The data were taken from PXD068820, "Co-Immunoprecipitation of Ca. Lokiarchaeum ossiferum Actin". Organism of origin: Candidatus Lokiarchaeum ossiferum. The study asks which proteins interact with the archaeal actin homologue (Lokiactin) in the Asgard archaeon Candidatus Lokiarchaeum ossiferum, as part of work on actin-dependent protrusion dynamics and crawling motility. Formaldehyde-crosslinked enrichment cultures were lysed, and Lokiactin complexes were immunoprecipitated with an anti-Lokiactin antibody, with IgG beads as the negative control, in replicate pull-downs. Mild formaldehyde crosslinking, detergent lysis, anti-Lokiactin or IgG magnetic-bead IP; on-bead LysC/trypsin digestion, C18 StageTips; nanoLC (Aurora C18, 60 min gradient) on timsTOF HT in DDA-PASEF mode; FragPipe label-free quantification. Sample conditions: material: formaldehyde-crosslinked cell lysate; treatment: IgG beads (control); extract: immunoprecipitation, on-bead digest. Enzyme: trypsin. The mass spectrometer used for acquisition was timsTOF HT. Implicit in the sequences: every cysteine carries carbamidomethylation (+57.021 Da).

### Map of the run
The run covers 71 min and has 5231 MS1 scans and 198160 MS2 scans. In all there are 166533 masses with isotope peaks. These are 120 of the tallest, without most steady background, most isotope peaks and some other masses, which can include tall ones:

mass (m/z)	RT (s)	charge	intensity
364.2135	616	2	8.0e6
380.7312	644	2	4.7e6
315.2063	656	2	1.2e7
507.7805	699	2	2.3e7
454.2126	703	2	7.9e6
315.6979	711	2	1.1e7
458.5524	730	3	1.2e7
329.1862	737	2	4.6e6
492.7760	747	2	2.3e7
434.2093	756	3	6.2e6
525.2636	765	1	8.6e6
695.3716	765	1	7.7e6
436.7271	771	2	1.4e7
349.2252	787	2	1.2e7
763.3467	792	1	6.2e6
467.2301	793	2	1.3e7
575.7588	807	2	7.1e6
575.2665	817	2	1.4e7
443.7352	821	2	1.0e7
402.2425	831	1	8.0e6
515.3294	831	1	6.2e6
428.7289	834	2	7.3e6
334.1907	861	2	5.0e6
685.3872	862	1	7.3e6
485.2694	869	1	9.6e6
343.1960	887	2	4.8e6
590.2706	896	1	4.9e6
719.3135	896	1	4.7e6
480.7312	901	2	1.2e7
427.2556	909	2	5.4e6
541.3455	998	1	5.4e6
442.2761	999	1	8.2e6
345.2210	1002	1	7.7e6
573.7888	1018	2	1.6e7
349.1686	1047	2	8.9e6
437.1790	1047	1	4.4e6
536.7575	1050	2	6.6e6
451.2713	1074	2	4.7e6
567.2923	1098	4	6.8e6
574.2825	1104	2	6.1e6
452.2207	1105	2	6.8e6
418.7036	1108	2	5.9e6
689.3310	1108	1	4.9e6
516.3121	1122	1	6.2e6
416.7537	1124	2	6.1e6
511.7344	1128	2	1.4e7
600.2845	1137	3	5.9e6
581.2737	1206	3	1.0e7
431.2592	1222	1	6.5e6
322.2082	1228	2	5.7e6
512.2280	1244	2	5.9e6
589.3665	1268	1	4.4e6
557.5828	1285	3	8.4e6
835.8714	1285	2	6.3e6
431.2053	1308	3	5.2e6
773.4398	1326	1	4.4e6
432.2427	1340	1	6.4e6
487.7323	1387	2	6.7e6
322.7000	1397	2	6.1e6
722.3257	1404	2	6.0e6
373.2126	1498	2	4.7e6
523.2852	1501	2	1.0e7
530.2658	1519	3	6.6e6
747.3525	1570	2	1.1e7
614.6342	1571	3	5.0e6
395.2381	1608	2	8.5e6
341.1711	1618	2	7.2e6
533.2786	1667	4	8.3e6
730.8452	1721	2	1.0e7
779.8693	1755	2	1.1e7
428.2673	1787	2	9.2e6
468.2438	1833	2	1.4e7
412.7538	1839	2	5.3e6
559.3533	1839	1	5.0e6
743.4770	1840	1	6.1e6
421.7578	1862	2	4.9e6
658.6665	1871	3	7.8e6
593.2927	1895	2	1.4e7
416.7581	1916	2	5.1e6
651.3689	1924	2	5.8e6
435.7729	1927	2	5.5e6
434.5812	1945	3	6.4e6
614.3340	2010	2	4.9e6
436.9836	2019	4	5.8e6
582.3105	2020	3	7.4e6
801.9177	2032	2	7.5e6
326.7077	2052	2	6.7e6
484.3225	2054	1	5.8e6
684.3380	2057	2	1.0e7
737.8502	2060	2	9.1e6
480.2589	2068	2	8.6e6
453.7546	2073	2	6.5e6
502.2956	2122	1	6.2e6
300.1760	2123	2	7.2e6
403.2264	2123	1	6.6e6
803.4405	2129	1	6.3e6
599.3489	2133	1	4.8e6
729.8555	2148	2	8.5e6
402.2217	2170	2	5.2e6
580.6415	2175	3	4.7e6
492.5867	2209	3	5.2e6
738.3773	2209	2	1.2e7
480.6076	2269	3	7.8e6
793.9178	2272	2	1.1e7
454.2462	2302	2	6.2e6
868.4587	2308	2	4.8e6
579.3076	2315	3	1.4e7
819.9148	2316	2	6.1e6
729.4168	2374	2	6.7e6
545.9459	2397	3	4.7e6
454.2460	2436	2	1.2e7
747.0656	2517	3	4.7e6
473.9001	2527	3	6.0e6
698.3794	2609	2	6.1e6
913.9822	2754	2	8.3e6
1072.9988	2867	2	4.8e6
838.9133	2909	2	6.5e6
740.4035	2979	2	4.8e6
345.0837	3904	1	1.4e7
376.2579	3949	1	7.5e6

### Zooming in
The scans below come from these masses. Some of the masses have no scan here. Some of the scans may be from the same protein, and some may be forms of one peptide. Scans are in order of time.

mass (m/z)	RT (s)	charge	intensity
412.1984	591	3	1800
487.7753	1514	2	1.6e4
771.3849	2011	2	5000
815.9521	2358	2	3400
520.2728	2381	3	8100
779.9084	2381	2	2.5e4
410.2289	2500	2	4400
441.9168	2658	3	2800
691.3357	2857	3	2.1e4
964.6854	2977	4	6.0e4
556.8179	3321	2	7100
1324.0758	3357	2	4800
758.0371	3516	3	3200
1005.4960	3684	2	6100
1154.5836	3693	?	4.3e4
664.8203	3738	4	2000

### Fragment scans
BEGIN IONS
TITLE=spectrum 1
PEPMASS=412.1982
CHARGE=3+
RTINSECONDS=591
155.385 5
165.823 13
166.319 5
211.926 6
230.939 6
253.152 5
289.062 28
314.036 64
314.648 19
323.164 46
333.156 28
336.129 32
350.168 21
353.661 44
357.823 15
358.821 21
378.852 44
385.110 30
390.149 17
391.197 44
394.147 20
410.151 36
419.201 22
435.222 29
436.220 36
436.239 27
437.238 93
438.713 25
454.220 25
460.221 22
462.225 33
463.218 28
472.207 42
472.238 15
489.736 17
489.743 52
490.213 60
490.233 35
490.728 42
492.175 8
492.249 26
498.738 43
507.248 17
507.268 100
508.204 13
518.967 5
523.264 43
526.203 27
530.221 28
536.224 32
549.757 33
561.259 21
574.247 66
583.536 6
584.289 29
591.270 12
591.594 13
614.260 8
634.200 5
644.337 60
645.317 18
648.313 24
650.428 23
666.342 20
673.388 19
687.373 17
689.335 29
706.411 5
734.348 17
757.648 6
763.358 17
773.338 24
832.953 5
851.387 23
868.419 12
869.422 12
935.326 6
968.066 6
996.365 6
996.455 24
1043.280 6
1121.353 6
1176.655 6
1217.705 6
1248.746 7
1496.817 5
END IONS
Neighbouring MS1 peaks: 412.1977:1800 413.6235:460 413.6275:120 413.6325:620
Explained peaks: y(4) (436.239); y(5) (507.268); y(6) (644.337); y(7) 2+ (391.197); y(8) (868.419); y(9) 2+ (498.738); b(5) (591.270); y(4)-NH3 (419.201); y(5)-NH3 (490.233); y(8)-NH3 (851.387); y(9)-H2O 2+ (489.736); b(5)-NH3 (574.247); int(AFGG) (333.156); int(HQSH) (490.213); y(8) isotope (869.422)
First choice: THQSHHAFGGR, 0.85

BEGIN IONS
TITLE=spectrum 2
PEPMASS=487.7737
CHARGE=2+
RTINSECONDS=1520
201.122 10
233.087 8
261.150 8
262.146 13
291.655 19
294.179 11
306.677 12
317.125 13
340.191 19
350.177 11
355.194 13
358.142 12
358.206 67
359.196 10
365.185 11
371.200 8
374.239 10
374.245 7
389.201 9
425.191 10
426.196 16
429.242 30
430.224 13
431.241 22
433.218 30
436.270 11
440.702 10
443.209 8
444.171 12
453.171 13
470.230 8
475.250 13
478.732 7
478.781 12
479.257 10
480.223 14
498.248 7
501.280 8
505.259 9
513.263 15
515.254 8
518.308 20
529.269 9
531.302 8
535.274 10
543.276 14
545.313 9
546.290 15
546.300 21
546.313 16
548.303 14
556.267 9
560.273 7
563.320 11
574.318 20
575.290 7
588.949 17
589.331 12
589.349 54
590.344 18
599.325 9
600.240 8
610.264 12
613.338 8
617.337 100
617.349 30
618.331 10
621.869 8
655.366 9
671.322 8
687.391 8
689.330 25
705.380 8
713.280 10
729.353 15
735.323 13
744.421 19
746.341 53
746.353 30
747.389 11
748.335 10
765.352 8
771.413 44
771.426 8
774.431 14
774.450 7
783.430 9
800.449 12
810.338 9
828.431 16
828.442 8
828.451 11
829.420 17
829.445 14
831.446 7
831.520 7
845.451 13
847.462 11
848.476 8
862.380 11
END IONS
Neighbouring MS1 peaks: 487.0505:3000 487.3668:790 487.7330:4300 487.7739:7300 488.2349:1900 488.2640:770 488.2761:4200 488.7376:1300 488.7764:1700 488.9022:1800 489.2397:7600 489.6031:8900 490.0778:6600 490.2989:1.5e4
Explained peaks: y(4) (358.206); y(5) (429.242); b(3) (433.218); b(4) (546.300); b(5) (617.337); b(7) (771.413); b(8) (828.431); b(4)-NH3 (529.269); b(5)-H2O (599.325); a(4) (518.308); precursor-NH3 2+ (479.257)
First choice: RFEIAPGGK, 0.95

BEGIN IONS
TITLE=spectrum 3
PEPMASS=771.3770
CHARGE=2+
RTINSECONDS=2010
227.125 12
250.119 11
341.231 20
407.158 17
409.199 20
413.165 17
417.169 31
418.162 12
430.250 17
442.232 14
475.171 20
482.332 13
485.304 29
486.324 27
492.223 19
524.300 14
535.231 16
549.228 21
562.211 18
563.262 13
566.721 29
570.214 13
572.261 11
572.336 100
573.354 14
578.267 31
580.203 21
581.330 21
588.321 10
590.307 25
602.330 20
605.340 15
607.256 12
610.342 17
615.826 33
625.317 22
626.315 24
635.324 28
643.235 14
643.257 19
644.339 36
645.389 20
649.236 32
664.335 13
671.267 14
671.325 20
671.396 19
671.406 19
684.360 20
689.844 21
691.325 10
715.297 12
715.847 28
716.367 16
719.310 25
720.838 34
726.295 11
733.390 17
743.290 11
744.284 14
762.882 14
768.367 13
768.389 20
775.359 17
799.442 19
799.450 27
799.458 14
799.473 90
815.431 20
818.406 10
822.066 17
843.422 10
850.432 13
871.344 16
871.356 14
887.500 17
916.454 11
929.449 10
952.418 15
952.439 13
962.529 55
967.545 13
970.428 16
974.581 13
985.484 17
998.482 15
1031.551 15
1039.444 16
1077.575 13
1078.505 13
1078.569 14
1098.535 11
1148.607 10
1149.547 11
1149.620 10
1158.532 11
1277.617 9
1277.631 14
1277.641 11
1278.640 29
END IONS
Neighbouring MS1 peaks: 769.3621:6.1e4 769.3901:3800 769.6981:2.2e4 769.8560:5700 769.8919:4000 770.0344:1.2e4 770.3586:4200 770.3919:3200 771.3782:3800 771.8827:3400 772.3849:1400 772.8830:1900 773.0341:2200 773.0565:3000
Explained peaks: y(4) (485.304); y(5) (572.336); y(6) (671.406); y(7) (799.473); y(8) (962.529); y(9) (1077.575); y(10) (1148.607); y(11) (1277.641); y(12) 2+ (689.844); b(6) (743.290); b(7) (871.344); b(8) (970.428); b(5)-H2O (562.211); b(8)-H2O (952.418); b(9)-H2O (1039.444); a(6) (715.297); int(DYQ) (407.158); y(9) isotope (1078.569); y(10) isotope (1149.620)
First choice: YTEADYQVSPQLK, 0.99

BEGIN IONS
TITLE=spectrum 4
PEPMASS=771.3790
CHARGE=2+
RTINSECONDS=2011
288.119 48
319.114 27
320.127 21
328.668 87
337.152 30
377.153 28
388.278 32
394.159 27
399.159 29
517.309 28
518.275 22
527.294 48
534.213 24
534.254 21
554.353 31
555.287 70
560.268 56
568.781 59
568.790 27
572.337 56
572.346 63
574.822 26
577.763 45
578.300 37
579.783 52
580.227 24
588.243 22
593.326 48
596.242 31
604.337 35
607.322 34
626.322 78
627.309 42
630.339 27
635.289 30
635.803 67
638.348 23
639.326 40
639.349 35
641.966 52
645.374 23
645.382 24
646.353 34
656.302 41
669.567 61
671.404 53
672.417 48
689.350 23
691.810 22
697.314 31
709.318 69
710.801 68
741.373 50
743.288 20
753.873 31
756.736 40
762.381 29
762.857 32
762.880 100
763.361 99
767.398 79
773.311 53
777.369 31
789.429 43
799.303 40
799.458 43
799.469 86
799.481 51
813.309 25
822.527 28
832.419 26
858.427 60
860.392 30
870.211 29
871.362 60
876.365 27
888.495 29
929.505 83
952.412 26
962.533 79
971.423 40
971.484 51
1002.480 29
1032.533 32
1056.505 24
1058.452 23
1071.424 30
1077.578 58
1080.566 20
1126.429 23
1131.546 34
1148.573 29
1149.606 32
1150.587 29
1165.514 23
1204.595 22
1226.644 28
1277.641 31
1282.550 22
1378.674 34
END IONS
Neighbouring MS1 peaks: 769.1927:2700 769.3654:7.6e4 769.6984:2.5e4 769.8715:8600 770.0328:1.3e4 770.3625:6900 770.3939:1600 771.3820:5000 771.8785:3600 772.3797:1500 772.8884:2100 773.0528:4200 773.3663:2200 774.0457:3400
The same precursor as scan 3 and at about the same time. Recurring here: that scan's b(6), b(7), y(5), y(6), y(7), y(8), y(9) and y(11).
Explained peaks: y(5) (572.337); y(6) (671.404); y(7) (799.469); y(8) (962.533); y(9) (1077.578); y(10) (1148.573); y(11) (1277.641); y(11) 2+ (639.326); y(12) (1378.674); b(3) (394.159); b(5) (580.227); b(6) (743.288); b(7) (871.362); b(11) (1282.550); y(10)-NH3 (1131.546); b(8)-H2O (952.412); precursor-H2O 2+ (762.381); precursor-NH3 2+ (762.857)
First choice: YTEADYQVSPQLK, 0.99

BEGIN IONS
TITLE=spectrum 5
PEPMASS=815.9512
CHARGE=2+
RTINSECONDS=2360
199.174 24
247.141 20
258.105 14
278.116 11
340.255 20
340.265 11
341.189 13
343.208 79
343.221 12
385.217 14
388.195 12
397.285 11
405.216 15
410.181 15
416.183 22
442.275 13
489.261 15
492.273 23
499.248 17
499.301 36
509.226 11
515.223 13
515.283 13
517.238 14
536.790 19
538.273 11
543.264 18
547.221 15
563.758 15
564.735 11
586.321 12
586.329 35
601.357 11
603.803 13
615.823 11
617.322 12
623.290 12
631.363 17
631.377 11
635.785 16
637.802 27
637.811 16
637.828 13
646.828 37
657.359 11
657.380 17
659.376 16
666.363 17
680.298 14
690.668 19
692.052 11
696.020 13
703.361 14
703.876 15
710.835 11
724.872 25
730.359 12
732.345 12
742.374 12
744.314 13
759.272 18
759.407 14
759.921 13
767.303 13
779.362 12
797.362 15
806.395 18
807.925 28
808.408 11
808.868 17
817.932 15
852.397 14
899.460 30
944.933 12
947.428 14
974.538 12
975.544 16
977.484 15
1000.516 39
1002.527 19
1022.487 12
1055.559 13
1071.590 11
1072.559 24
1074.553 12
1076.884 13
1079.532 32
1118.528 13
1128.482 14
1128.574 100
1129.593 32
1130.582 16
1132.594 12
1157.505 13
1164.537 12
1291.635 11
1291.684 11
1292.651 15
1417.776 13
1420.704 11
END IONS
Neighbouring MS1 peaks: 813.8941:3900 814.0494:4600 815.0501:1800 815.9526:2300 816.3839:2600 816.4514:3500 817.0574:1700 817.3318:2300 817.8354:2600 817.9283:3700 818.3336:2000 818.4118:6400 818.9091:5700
Explained peaks: y(3) (343.208); y(4) (442.275); y(5) (499.301); y(6) (586.329); y(10) (1000.516); y(12) (1128.574); y(13) (1291.635); y(15) 2+ (759.407); b(3) (340.255); b(6) (631.377); b(11) (1132.594); y(13)-NH3 2+ (637.811); b(12)-H2O 2+ (586.321)
First choice: LLIYGASNRGSGVPAR, 0.99

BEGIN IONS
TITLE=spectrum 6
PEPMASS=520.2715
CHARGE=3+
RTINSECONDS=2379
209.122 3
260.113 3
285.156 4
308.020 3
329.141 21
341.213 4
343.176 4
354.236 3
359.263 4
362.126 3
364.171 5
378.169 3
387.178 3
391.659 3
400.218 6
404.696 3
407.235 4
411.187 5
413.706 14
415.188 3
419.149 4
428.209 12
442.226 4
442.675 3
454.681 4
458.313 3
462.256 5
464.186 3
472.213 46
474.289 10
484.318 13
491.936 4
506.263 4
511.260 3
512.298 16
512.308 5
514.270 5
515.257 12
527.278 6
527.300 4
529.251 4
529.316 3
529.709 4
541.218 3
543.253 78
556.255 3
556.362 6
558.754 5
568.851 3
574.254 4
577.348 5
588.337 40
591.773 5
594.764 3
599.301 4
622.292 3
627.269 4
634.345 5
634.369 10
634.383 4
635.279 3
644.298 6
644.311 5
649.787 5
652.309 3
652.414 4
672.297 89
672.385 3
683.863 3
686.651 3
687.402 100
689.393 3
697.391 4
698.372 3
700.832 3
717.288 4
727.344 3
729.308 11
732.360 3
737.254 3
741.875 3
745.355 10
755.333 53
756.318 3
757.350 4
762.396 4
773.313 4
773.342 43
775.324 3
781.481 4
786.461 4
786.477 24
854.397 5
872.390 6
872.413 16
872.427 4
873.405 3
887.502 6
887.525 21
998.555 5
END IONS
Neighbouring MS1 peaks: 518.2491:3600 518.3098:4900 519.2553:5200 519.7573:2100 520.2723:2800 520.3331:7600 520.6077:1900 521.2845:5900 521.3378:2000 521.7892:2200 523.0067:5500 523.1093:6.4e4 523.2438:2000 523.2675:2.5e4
Explained peaks: y(3) (359.263); y(4) (474.289); y(5) (588.337); y(6) (687.402); y(7) (786.477); y(8) (887.525); b(3) (343.176); b(4) (472.213); b(5) (543.253); b(6) (672.297); b(7) (773.342); b(7) 2+ (387.178); b(8) (872.413); y(9)-H2O (998.555); b(7)-H2O (755.333); b(7)-NH3 (756.318); b(7)-H2O 2+ (378.169); b(8)-H2O (854.397); b(11)-H2O 2+ (591.773); a(5) (515.257); a(6) (644.298); precursor-H2O 3+ (514.270)
First choice: RADEAETVVNDVIK, 0.99

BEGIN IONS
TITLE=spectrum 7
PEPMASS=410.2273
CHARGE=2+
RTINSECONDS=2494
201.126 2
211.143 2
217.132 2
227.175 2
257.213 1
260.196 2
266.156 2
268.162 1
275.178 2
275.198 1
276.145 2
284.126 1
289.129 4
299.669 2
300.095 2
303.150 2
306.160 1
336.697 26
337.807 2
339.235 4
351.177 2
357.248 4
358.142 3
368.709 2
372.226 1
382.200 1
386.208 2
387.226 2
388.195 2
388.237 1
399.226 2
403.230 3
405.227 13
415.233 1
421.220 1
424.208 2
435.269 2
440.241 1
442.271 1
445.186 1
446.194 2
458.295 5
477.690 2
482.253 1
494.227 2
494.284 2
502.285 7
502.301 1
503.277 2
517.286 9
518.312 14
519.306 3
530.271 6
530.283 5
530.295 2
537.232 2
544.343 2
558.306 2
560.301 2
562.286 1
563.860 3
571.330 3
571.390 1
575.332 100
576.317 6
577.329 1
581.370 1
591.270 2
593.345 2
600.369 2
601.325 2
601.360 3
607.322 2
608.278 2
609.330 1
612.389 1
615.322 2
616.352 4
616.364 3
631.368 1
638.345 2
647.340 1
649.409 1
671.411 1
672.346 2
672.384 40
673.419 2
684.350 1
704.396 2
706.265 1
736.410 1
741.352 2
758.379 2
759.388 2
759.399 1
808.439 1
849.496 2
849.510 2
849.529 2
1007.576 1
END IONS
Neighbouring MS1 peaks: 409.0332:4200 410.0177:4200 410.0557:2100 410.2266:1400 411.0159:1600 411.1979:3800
Explained peaks: y(2) (306.160); y(3) (405.227); y(4) (518.312); y(5) (575.332); y(6) (672.384); y(6) 2+ (336.697); b(4) (415.233); y(2)-NH3 (289.129); y(5)-NH3 (558.306); a(2) (217.132)
First choice: FPGLVMR, 0.98

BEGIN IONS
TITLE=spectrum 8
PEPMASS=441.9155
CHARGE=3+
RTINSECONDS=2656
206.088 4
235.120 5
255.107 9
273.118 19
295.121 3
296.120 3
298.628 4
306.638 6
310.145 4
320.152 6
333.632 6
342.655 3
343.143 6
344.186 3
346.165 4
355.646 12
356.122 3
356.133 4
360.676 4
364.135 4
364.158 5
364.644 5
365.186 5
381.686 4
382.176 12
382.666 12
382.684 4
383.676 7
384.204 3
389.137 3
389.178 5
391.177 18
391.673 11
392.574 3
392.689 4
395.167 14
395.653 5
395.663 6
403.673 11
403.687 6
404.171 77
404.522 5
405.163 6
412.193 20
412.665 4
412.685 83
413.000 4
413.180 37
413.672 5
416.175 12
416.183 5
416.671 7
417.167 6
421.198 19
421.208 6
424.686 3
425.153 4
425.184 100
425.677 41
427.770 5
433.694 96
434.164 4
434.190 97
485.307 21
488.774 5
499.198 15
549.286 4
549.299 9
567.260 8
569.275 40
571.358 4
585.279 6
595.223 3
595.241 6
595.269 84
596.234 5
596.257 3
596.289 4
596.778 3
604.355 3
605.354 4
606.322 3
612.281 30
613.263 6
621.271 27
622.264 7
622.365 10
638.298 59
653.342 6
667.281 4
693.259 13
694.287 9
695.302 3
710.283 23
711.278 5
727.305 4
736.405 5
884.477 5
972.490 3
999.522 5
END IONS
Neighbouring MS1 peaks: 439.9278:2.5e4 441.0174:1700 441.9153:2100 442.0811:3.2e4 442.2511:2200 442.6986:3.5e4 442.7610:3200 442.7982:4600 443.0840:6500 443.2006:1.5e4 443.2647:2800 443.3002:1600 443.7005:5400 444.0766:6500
Explained peaks: y(5) (485.307); y(6) (622.365); y(7) (736.405); y(10) 2+ (549.286)
First choice: LLVDFNHPLAGK, 0.90

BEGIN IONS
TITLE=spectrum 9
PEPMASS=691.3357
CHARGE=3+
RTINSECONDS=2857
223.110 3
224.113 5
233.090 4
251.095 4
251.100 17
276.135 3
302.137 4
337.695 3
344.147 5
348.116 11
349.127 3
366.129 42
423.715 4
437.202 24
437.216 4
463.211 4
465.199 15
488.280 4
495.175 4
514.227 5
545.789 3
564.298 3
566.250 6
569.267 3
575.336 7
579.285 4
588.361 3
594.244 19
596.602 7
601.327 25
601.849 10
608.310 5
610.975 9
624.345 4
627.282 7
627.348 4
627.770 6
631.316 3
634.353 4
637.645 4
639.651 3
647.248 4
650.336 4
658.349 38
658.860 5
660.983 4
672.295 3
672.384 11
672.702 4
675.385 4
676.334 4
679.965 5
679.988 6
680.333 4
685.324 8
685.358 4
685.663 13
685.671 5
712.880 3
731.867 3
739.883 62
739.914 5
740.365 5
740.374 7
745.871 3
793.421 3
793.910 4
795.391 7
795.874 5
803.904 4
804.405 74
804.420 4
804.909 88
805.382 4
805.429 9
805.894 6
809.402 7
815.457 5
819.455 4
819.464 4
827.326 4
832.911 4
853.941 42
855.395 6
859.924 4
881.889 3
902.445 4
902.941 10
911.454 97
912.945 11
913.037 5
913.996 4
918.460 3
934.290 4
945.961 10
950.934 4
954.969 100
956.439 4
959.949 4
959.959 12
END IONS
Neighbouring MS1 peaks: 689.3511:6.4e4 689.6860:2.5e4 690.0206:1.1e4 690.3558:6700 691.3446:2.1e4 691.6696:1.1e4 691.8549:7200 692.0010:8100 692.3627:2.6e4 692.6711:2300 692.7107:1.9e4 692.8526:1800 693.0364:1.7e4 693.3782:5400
Explained peaks: y(5) (575.336); y(6) (672.384); y(7) (819.455); y(8) 2+ (488.280); y(10) 2+ (601.327); y(11) 2+ (658.349); y(12) 2+ (739.883); y(13) 2+ (804.405); y(14) 2+ (853.941); y(15) 2+ (911.454); y(16) 2+ (954.969); b(2) (251.100); b(3) (366.129); b(4) (465.199); b(5) (594.244); b(10) 2+ (627.282); y(13)-H2O 2+ (795.391); y(15)-H2O 2+ (902.445); y(15)-NH3 2+ (902.941); y(16)-H2O 2+ (945.961); b(2)-H2O (233.090); b(3)-H2O (348.116); a(2) (223.110); a(4) (437.202); a(5) (566.250); precursor-H2O 3+ (685.324); precursor-NH3 3+ (685.663); int(SDV) (302.137); int(DVE) (344.147); y(13) 2+ isotope (804.909)
First choice: YSDVEYNPERFPGLVMR, 0.99

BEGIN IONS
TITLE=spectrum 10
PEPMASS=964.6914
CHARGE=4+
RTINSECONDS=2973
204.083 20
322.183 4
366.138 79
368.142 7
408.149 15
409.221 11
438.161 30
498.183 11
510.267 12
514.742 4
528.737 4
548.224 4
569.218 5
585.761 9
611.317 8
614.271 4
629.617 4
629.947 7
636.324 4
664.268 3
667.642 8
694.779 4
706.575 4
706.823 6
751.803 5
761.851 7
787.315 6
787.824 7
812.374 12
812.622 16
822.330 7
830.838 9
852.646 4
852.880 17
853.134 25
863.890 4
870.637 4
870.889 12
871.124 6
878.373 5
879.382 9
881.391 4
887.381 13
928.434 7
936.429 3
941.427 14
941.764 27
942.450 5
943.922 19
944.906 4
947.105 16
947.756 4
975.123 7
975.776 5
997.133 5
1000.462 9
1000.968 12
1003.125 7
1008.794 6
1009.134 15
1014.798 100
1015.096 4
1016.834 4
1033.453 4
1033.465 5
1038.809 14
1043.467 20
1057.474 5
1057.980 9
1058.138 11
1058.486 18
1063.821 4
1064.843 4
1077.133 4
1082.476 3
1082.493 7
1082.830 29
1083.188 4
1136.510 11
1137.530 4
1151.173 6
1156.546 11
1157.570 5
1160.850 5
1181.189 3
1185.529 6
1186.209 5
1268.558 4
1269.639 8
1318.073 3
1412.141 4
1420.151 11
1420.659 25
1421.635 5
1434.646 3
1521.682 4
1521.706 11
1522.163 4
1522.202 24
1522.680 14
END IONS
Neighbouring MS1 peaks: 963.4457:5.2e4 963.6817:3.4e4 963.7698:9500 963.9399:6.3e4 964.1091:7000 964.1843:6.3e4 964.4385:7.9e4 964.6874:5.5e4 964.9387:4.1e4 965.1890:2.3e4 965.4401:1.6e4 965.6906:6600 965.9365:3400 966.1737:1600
Explained peaks: no ion series assigned
First choice: not identified

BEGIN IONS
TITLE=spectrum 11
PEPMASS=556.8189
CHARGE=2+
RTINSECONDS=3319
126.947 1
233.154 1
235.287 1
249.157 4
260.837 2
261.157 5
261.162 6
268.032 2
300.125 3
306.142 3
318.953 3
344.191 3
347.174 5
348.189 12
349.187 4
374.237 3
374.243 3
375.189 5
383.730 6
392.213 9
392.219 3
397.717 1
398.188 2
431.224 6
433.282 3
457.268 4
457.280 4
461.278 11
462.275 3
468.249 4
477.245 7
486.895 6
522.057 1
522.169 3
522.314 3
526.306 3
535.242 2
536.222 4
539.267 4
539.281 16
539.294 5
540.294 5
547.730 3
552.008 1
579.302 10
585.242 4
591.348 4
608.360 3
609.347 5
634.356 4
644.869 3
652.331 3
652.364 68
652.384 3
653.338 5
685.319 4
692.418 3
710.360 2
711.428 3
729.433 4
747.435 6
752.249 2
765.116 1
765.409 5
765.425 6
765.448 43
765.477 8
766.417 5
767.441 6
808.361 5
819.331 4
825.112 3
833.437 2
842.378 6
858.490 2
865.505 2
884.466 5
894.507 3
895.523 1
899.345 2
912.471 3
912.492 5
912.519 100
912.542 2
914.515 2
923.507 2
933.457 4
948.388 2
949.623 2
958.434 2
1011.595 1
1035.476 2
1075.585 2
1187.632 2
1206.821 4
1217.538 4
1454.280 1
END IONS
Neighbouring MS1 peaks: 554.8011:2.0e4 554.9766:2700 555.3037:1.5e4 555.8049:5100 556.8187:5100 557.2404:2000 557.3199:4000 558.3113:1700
Explained peaks: y(4) (392.213); y(5) (539.281); y(6) (652.364); y(7) (765.448); y(8) (912.519); y(9) (1011.595); b(3) (348.189); b(4) (461.278); y(4)-NH3 (375.189); y(6)-H2O (634.356); y(7)-H2O (747.435); y(8)-H2O (894.507); a(4) (433.282); int(FL) (261.162); int(FLI) (374.243)
First choice: TVFLIFSTGK, 0.99

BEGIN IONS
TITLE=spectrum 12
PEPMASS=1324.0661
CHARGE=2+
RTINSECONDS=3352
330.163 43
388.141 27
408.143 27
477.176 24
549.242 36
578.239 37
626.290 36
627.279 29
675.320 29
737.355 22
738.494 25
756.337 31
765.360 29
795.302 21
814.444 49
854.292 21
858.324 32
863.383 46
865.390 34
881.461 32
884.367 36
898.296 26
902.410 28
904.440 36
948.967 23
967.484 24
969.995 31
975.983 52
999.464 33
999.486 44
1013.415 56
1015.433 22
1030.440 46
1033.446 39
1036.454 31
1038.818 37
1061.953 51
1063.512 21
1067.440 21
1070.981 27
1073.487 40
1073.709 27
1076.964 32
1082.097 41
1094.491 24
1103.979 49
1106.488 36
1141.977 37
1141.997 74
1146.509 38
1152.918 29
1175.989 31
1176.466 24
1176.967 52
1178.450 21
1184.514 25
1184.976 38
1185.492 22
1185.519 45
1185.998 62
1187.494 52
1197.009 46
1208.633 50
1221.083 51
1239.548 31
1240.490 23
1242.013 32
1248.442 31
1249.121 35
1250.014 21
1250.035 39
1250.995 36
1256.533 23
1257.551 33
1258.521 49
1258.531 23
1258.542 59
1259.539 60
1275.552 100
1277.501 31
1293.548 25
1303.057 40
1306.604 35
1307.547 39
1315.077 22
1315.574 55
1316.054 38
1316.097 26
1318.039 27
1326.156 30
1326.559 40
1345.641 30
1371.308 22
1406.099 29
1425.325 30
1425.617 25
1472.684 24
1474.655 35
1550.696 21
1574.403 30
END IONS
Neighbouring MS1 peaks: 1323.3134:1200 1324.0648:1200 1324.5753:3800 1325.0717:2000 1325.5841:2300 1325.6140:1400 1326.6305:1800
Explained peaks: y(5) (626.290); y(7) (884.367); y(8) (1013.415); y(9) (1176.466); y(18) 2+ (1070.981); y(21) 2+ (1259.539); b(3) (408.143); b(5) (578.239); b(7) (863.383); b(10) (1146.509); b(11) (1275.552); b(20) 2+ (1184.976); b(21) 2+ (1258.521); y(18)-H2O 2+ (1061.953); b(9)-H2O (999.464); b(11)-H2O (1257.551); b(18)-NH3 2+ (1067.440); b(20)-H2O 2+ (1175.989); b(21)-NH3 2+ (1250.014); precursor-H2O 2+ (1315.077); precursor-NH3 2+ (1315.574)
First choice: EYDVAREPGEEPVYEEEEMSFL, 0.99

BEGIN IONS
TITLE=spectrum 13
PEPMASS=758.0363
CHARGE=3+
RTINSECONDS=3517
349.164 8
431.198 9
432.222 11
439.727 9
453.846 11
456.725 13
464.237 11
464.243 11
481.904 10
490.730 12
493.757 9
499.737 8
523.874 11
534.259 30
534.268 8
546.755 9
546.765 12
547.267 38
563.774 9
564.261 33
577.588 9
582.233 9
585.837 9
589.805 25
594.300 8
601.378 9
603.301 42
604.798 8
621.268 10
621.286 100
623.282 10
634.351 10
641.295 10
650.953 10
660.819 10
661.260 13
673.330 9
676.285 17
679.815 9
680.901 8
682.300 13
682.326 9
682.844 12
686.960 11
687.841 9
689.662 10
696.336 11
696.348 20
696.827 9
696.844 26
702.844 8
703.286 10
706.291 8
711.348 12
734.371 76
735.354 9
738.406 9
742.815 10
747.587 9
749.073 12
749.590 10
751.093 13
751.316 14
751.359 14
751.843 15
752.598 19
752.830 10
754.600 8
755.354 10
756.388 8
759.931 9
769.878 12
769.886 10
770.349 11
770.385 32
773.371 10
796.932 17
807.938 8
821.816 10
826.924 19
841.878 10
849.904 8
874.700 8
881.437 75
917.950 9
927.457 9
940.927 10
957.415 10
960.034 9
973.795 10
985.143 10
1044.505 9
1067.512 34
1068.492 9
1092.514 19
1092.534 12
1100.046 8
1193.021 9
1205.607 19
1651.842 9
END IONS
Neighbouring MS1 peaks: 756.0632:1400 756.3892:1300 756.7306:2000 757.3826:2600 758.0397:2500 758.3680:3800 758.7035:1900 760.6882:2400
Explained peaks: y(5) (564.261); y(6) (621.286); y(7) (734.371); y(8) (881.437); y(9) (1067.512); y(9) 2+ (534.259); b(11) (1092.514); b(11) 2+ (546.765); b(12) (1205.607); b(12) 2+ (603.301); b(13) 2+ (696.348); b(14) 2+ (769.878); b(15) (1651.842); y(8)-H2O 2+ (432.222); b(12)-H2O 2+ (594.300); b(13) 2+ isotope (696.844)
First choice: TGAPHMTPIEGLWFIGSQSDK, 0.90

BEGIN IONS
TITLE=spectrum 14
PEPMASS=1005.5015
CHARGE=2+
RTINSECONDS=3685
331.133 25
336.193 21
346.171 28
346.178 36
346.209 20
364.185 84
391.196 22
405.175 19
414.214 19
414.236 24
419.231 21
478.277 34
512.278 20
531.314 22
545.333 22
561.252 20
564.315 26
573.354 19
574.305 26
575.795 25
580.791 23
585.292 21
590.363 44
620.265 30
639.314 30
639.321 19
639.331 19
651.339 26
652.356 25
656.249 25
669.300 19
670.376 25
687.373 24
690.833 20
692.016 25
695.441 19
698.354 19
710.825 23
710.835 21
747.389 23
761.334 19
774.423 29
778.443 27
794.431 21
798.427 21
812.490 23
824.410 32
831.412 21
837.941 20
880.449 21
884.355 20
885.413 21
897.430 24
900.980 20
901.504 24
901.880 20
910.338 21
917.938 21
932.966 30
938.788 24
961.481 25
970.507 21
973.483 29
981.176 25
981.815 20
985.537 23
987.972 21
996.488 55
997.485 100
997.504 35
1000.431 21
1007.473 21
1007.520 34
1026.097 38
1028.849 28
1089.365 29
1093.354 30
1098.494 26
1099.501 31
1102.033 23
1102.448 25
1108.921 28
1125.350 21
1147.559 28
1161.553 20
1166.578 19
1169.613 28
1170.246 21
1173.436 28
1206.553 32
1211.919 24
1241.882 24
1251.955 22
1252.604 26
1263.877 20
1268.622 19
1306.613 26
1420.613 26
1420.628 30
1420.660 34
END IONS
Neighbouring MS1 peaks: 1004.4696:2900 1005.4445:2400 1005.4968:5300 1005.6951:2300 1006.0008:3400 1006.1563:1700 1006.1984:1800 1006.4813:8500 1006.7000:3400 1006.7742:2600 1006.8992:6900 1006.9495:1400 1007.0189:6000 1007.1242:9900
Explained peaks: y(5) (564.315); y(6) (651.339); y(7) (798.427); y(8) (961.481); y(11) (1306.613); y(12) (1420.628); y(12) 2+ (710.825); y(15) 2+ (880.449); b(3) (364.185); b(5) (590.363); y(3)-NH3 (391.196); b(3)-H2O (346.178); b(6)-NH3 (687.373); a(3) (336.193); precursor-H2O 2+ (996.488)
First choice: YSLLLNTDEYFSGVNFK, 0.99

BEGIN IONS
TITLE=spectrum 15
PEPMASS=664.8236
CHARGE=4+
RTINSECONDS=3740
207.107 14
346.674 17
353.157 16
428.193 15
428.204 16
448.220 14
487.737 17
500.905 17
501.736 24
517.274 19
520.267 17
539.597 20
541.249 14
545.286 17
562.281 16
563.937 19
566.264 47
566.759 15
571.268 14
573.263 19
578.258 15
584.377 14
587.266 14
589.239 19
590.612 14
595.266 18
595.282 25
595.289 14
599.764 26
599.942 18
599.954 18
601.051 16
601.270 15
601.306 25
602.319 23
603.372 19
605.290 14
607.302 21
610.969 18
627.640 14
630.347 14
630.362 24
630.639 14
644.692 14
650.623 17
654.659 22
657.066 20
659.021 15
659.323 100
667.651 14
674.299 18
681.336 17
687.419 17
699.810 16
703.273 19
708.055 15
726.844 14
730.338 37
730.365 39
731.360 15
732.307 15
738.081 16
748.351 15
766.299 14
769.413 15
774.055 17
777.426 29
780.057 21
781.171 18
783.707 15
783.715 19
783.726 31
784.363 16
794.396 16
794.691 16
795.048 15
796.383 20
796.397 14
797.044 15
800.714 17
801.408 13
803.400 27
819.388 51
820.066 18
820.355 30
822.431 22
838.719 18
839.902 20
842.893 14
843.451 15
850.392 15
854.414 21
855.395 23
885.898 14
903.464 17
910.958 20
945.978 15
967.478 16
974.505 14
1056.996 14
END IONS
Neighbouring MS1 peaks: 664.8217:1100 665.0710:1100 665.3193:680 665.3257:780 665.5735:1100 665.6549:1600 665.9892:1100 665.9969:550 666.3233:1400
Explained peaks: no ion series assigned
First choice: no reliable match

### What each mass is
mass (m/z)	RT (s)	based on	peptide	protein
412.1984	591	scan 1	THQSHHAFGGR	Amine oxidase domain-containing protein (A0ABY6HQM3)
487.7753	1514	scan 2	RFEIAPGGK	Cupin type-2 domain-containing protein (A0ABY6HZ91)
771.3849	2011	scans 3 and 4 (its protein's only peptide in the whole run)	YTEADYQVSPQLK	Succinyl-CoA--3-ketoacid-CoA transferase (A0ABY6HS32) (rests on one peptide)
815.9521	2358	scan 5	LLIYGASNRGSGVPAR	-
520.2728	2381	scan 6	RADEAETVVNDVIK	tbp
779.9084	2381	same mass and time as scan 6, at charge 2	RADEAETVVNDVIK	tbp
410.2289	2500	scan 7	FPGLVMR	tbp
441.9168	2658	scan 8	LLVDFNHPLAGK	peptidylprolyl isomerase (A0ABY6HVI2)
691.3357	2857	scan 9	YSDVEYNPERFPGLVMR	tbp
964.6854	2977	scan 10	no label	-
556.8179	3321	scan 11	TVFLIFSTGK	tbp
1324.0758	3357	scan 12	EYDVAREPGEEPVYEEEEMSFL	tbp
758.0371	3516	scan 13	TGAPHMTPIEGLWFIGSQSDK	Amine oxidase domain-containing protein (A0ABY6HQM3)
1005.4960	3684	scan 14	YSLLLNTDEYFSGVNFK	Uncharacterized protein (A0ABY6HS70)
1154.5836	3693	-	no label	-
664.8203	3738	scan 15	no label	-

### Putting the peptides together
- Scans 1 and 13: 2 peptides of Amine oxidase domain-containing protein (NEF87_002091, A0ABY6HQM3). These scans cover residues 450-460 and 467-487 of its 513 residues.
- Scans 6, 7, 9, 11 and 12: 5 peptides of TATA-box-binding protein (tbp, A0ABY6HQC7). These scans cover residues 35-51, 74-87, 147-156 and 181-202 of its 202 residues.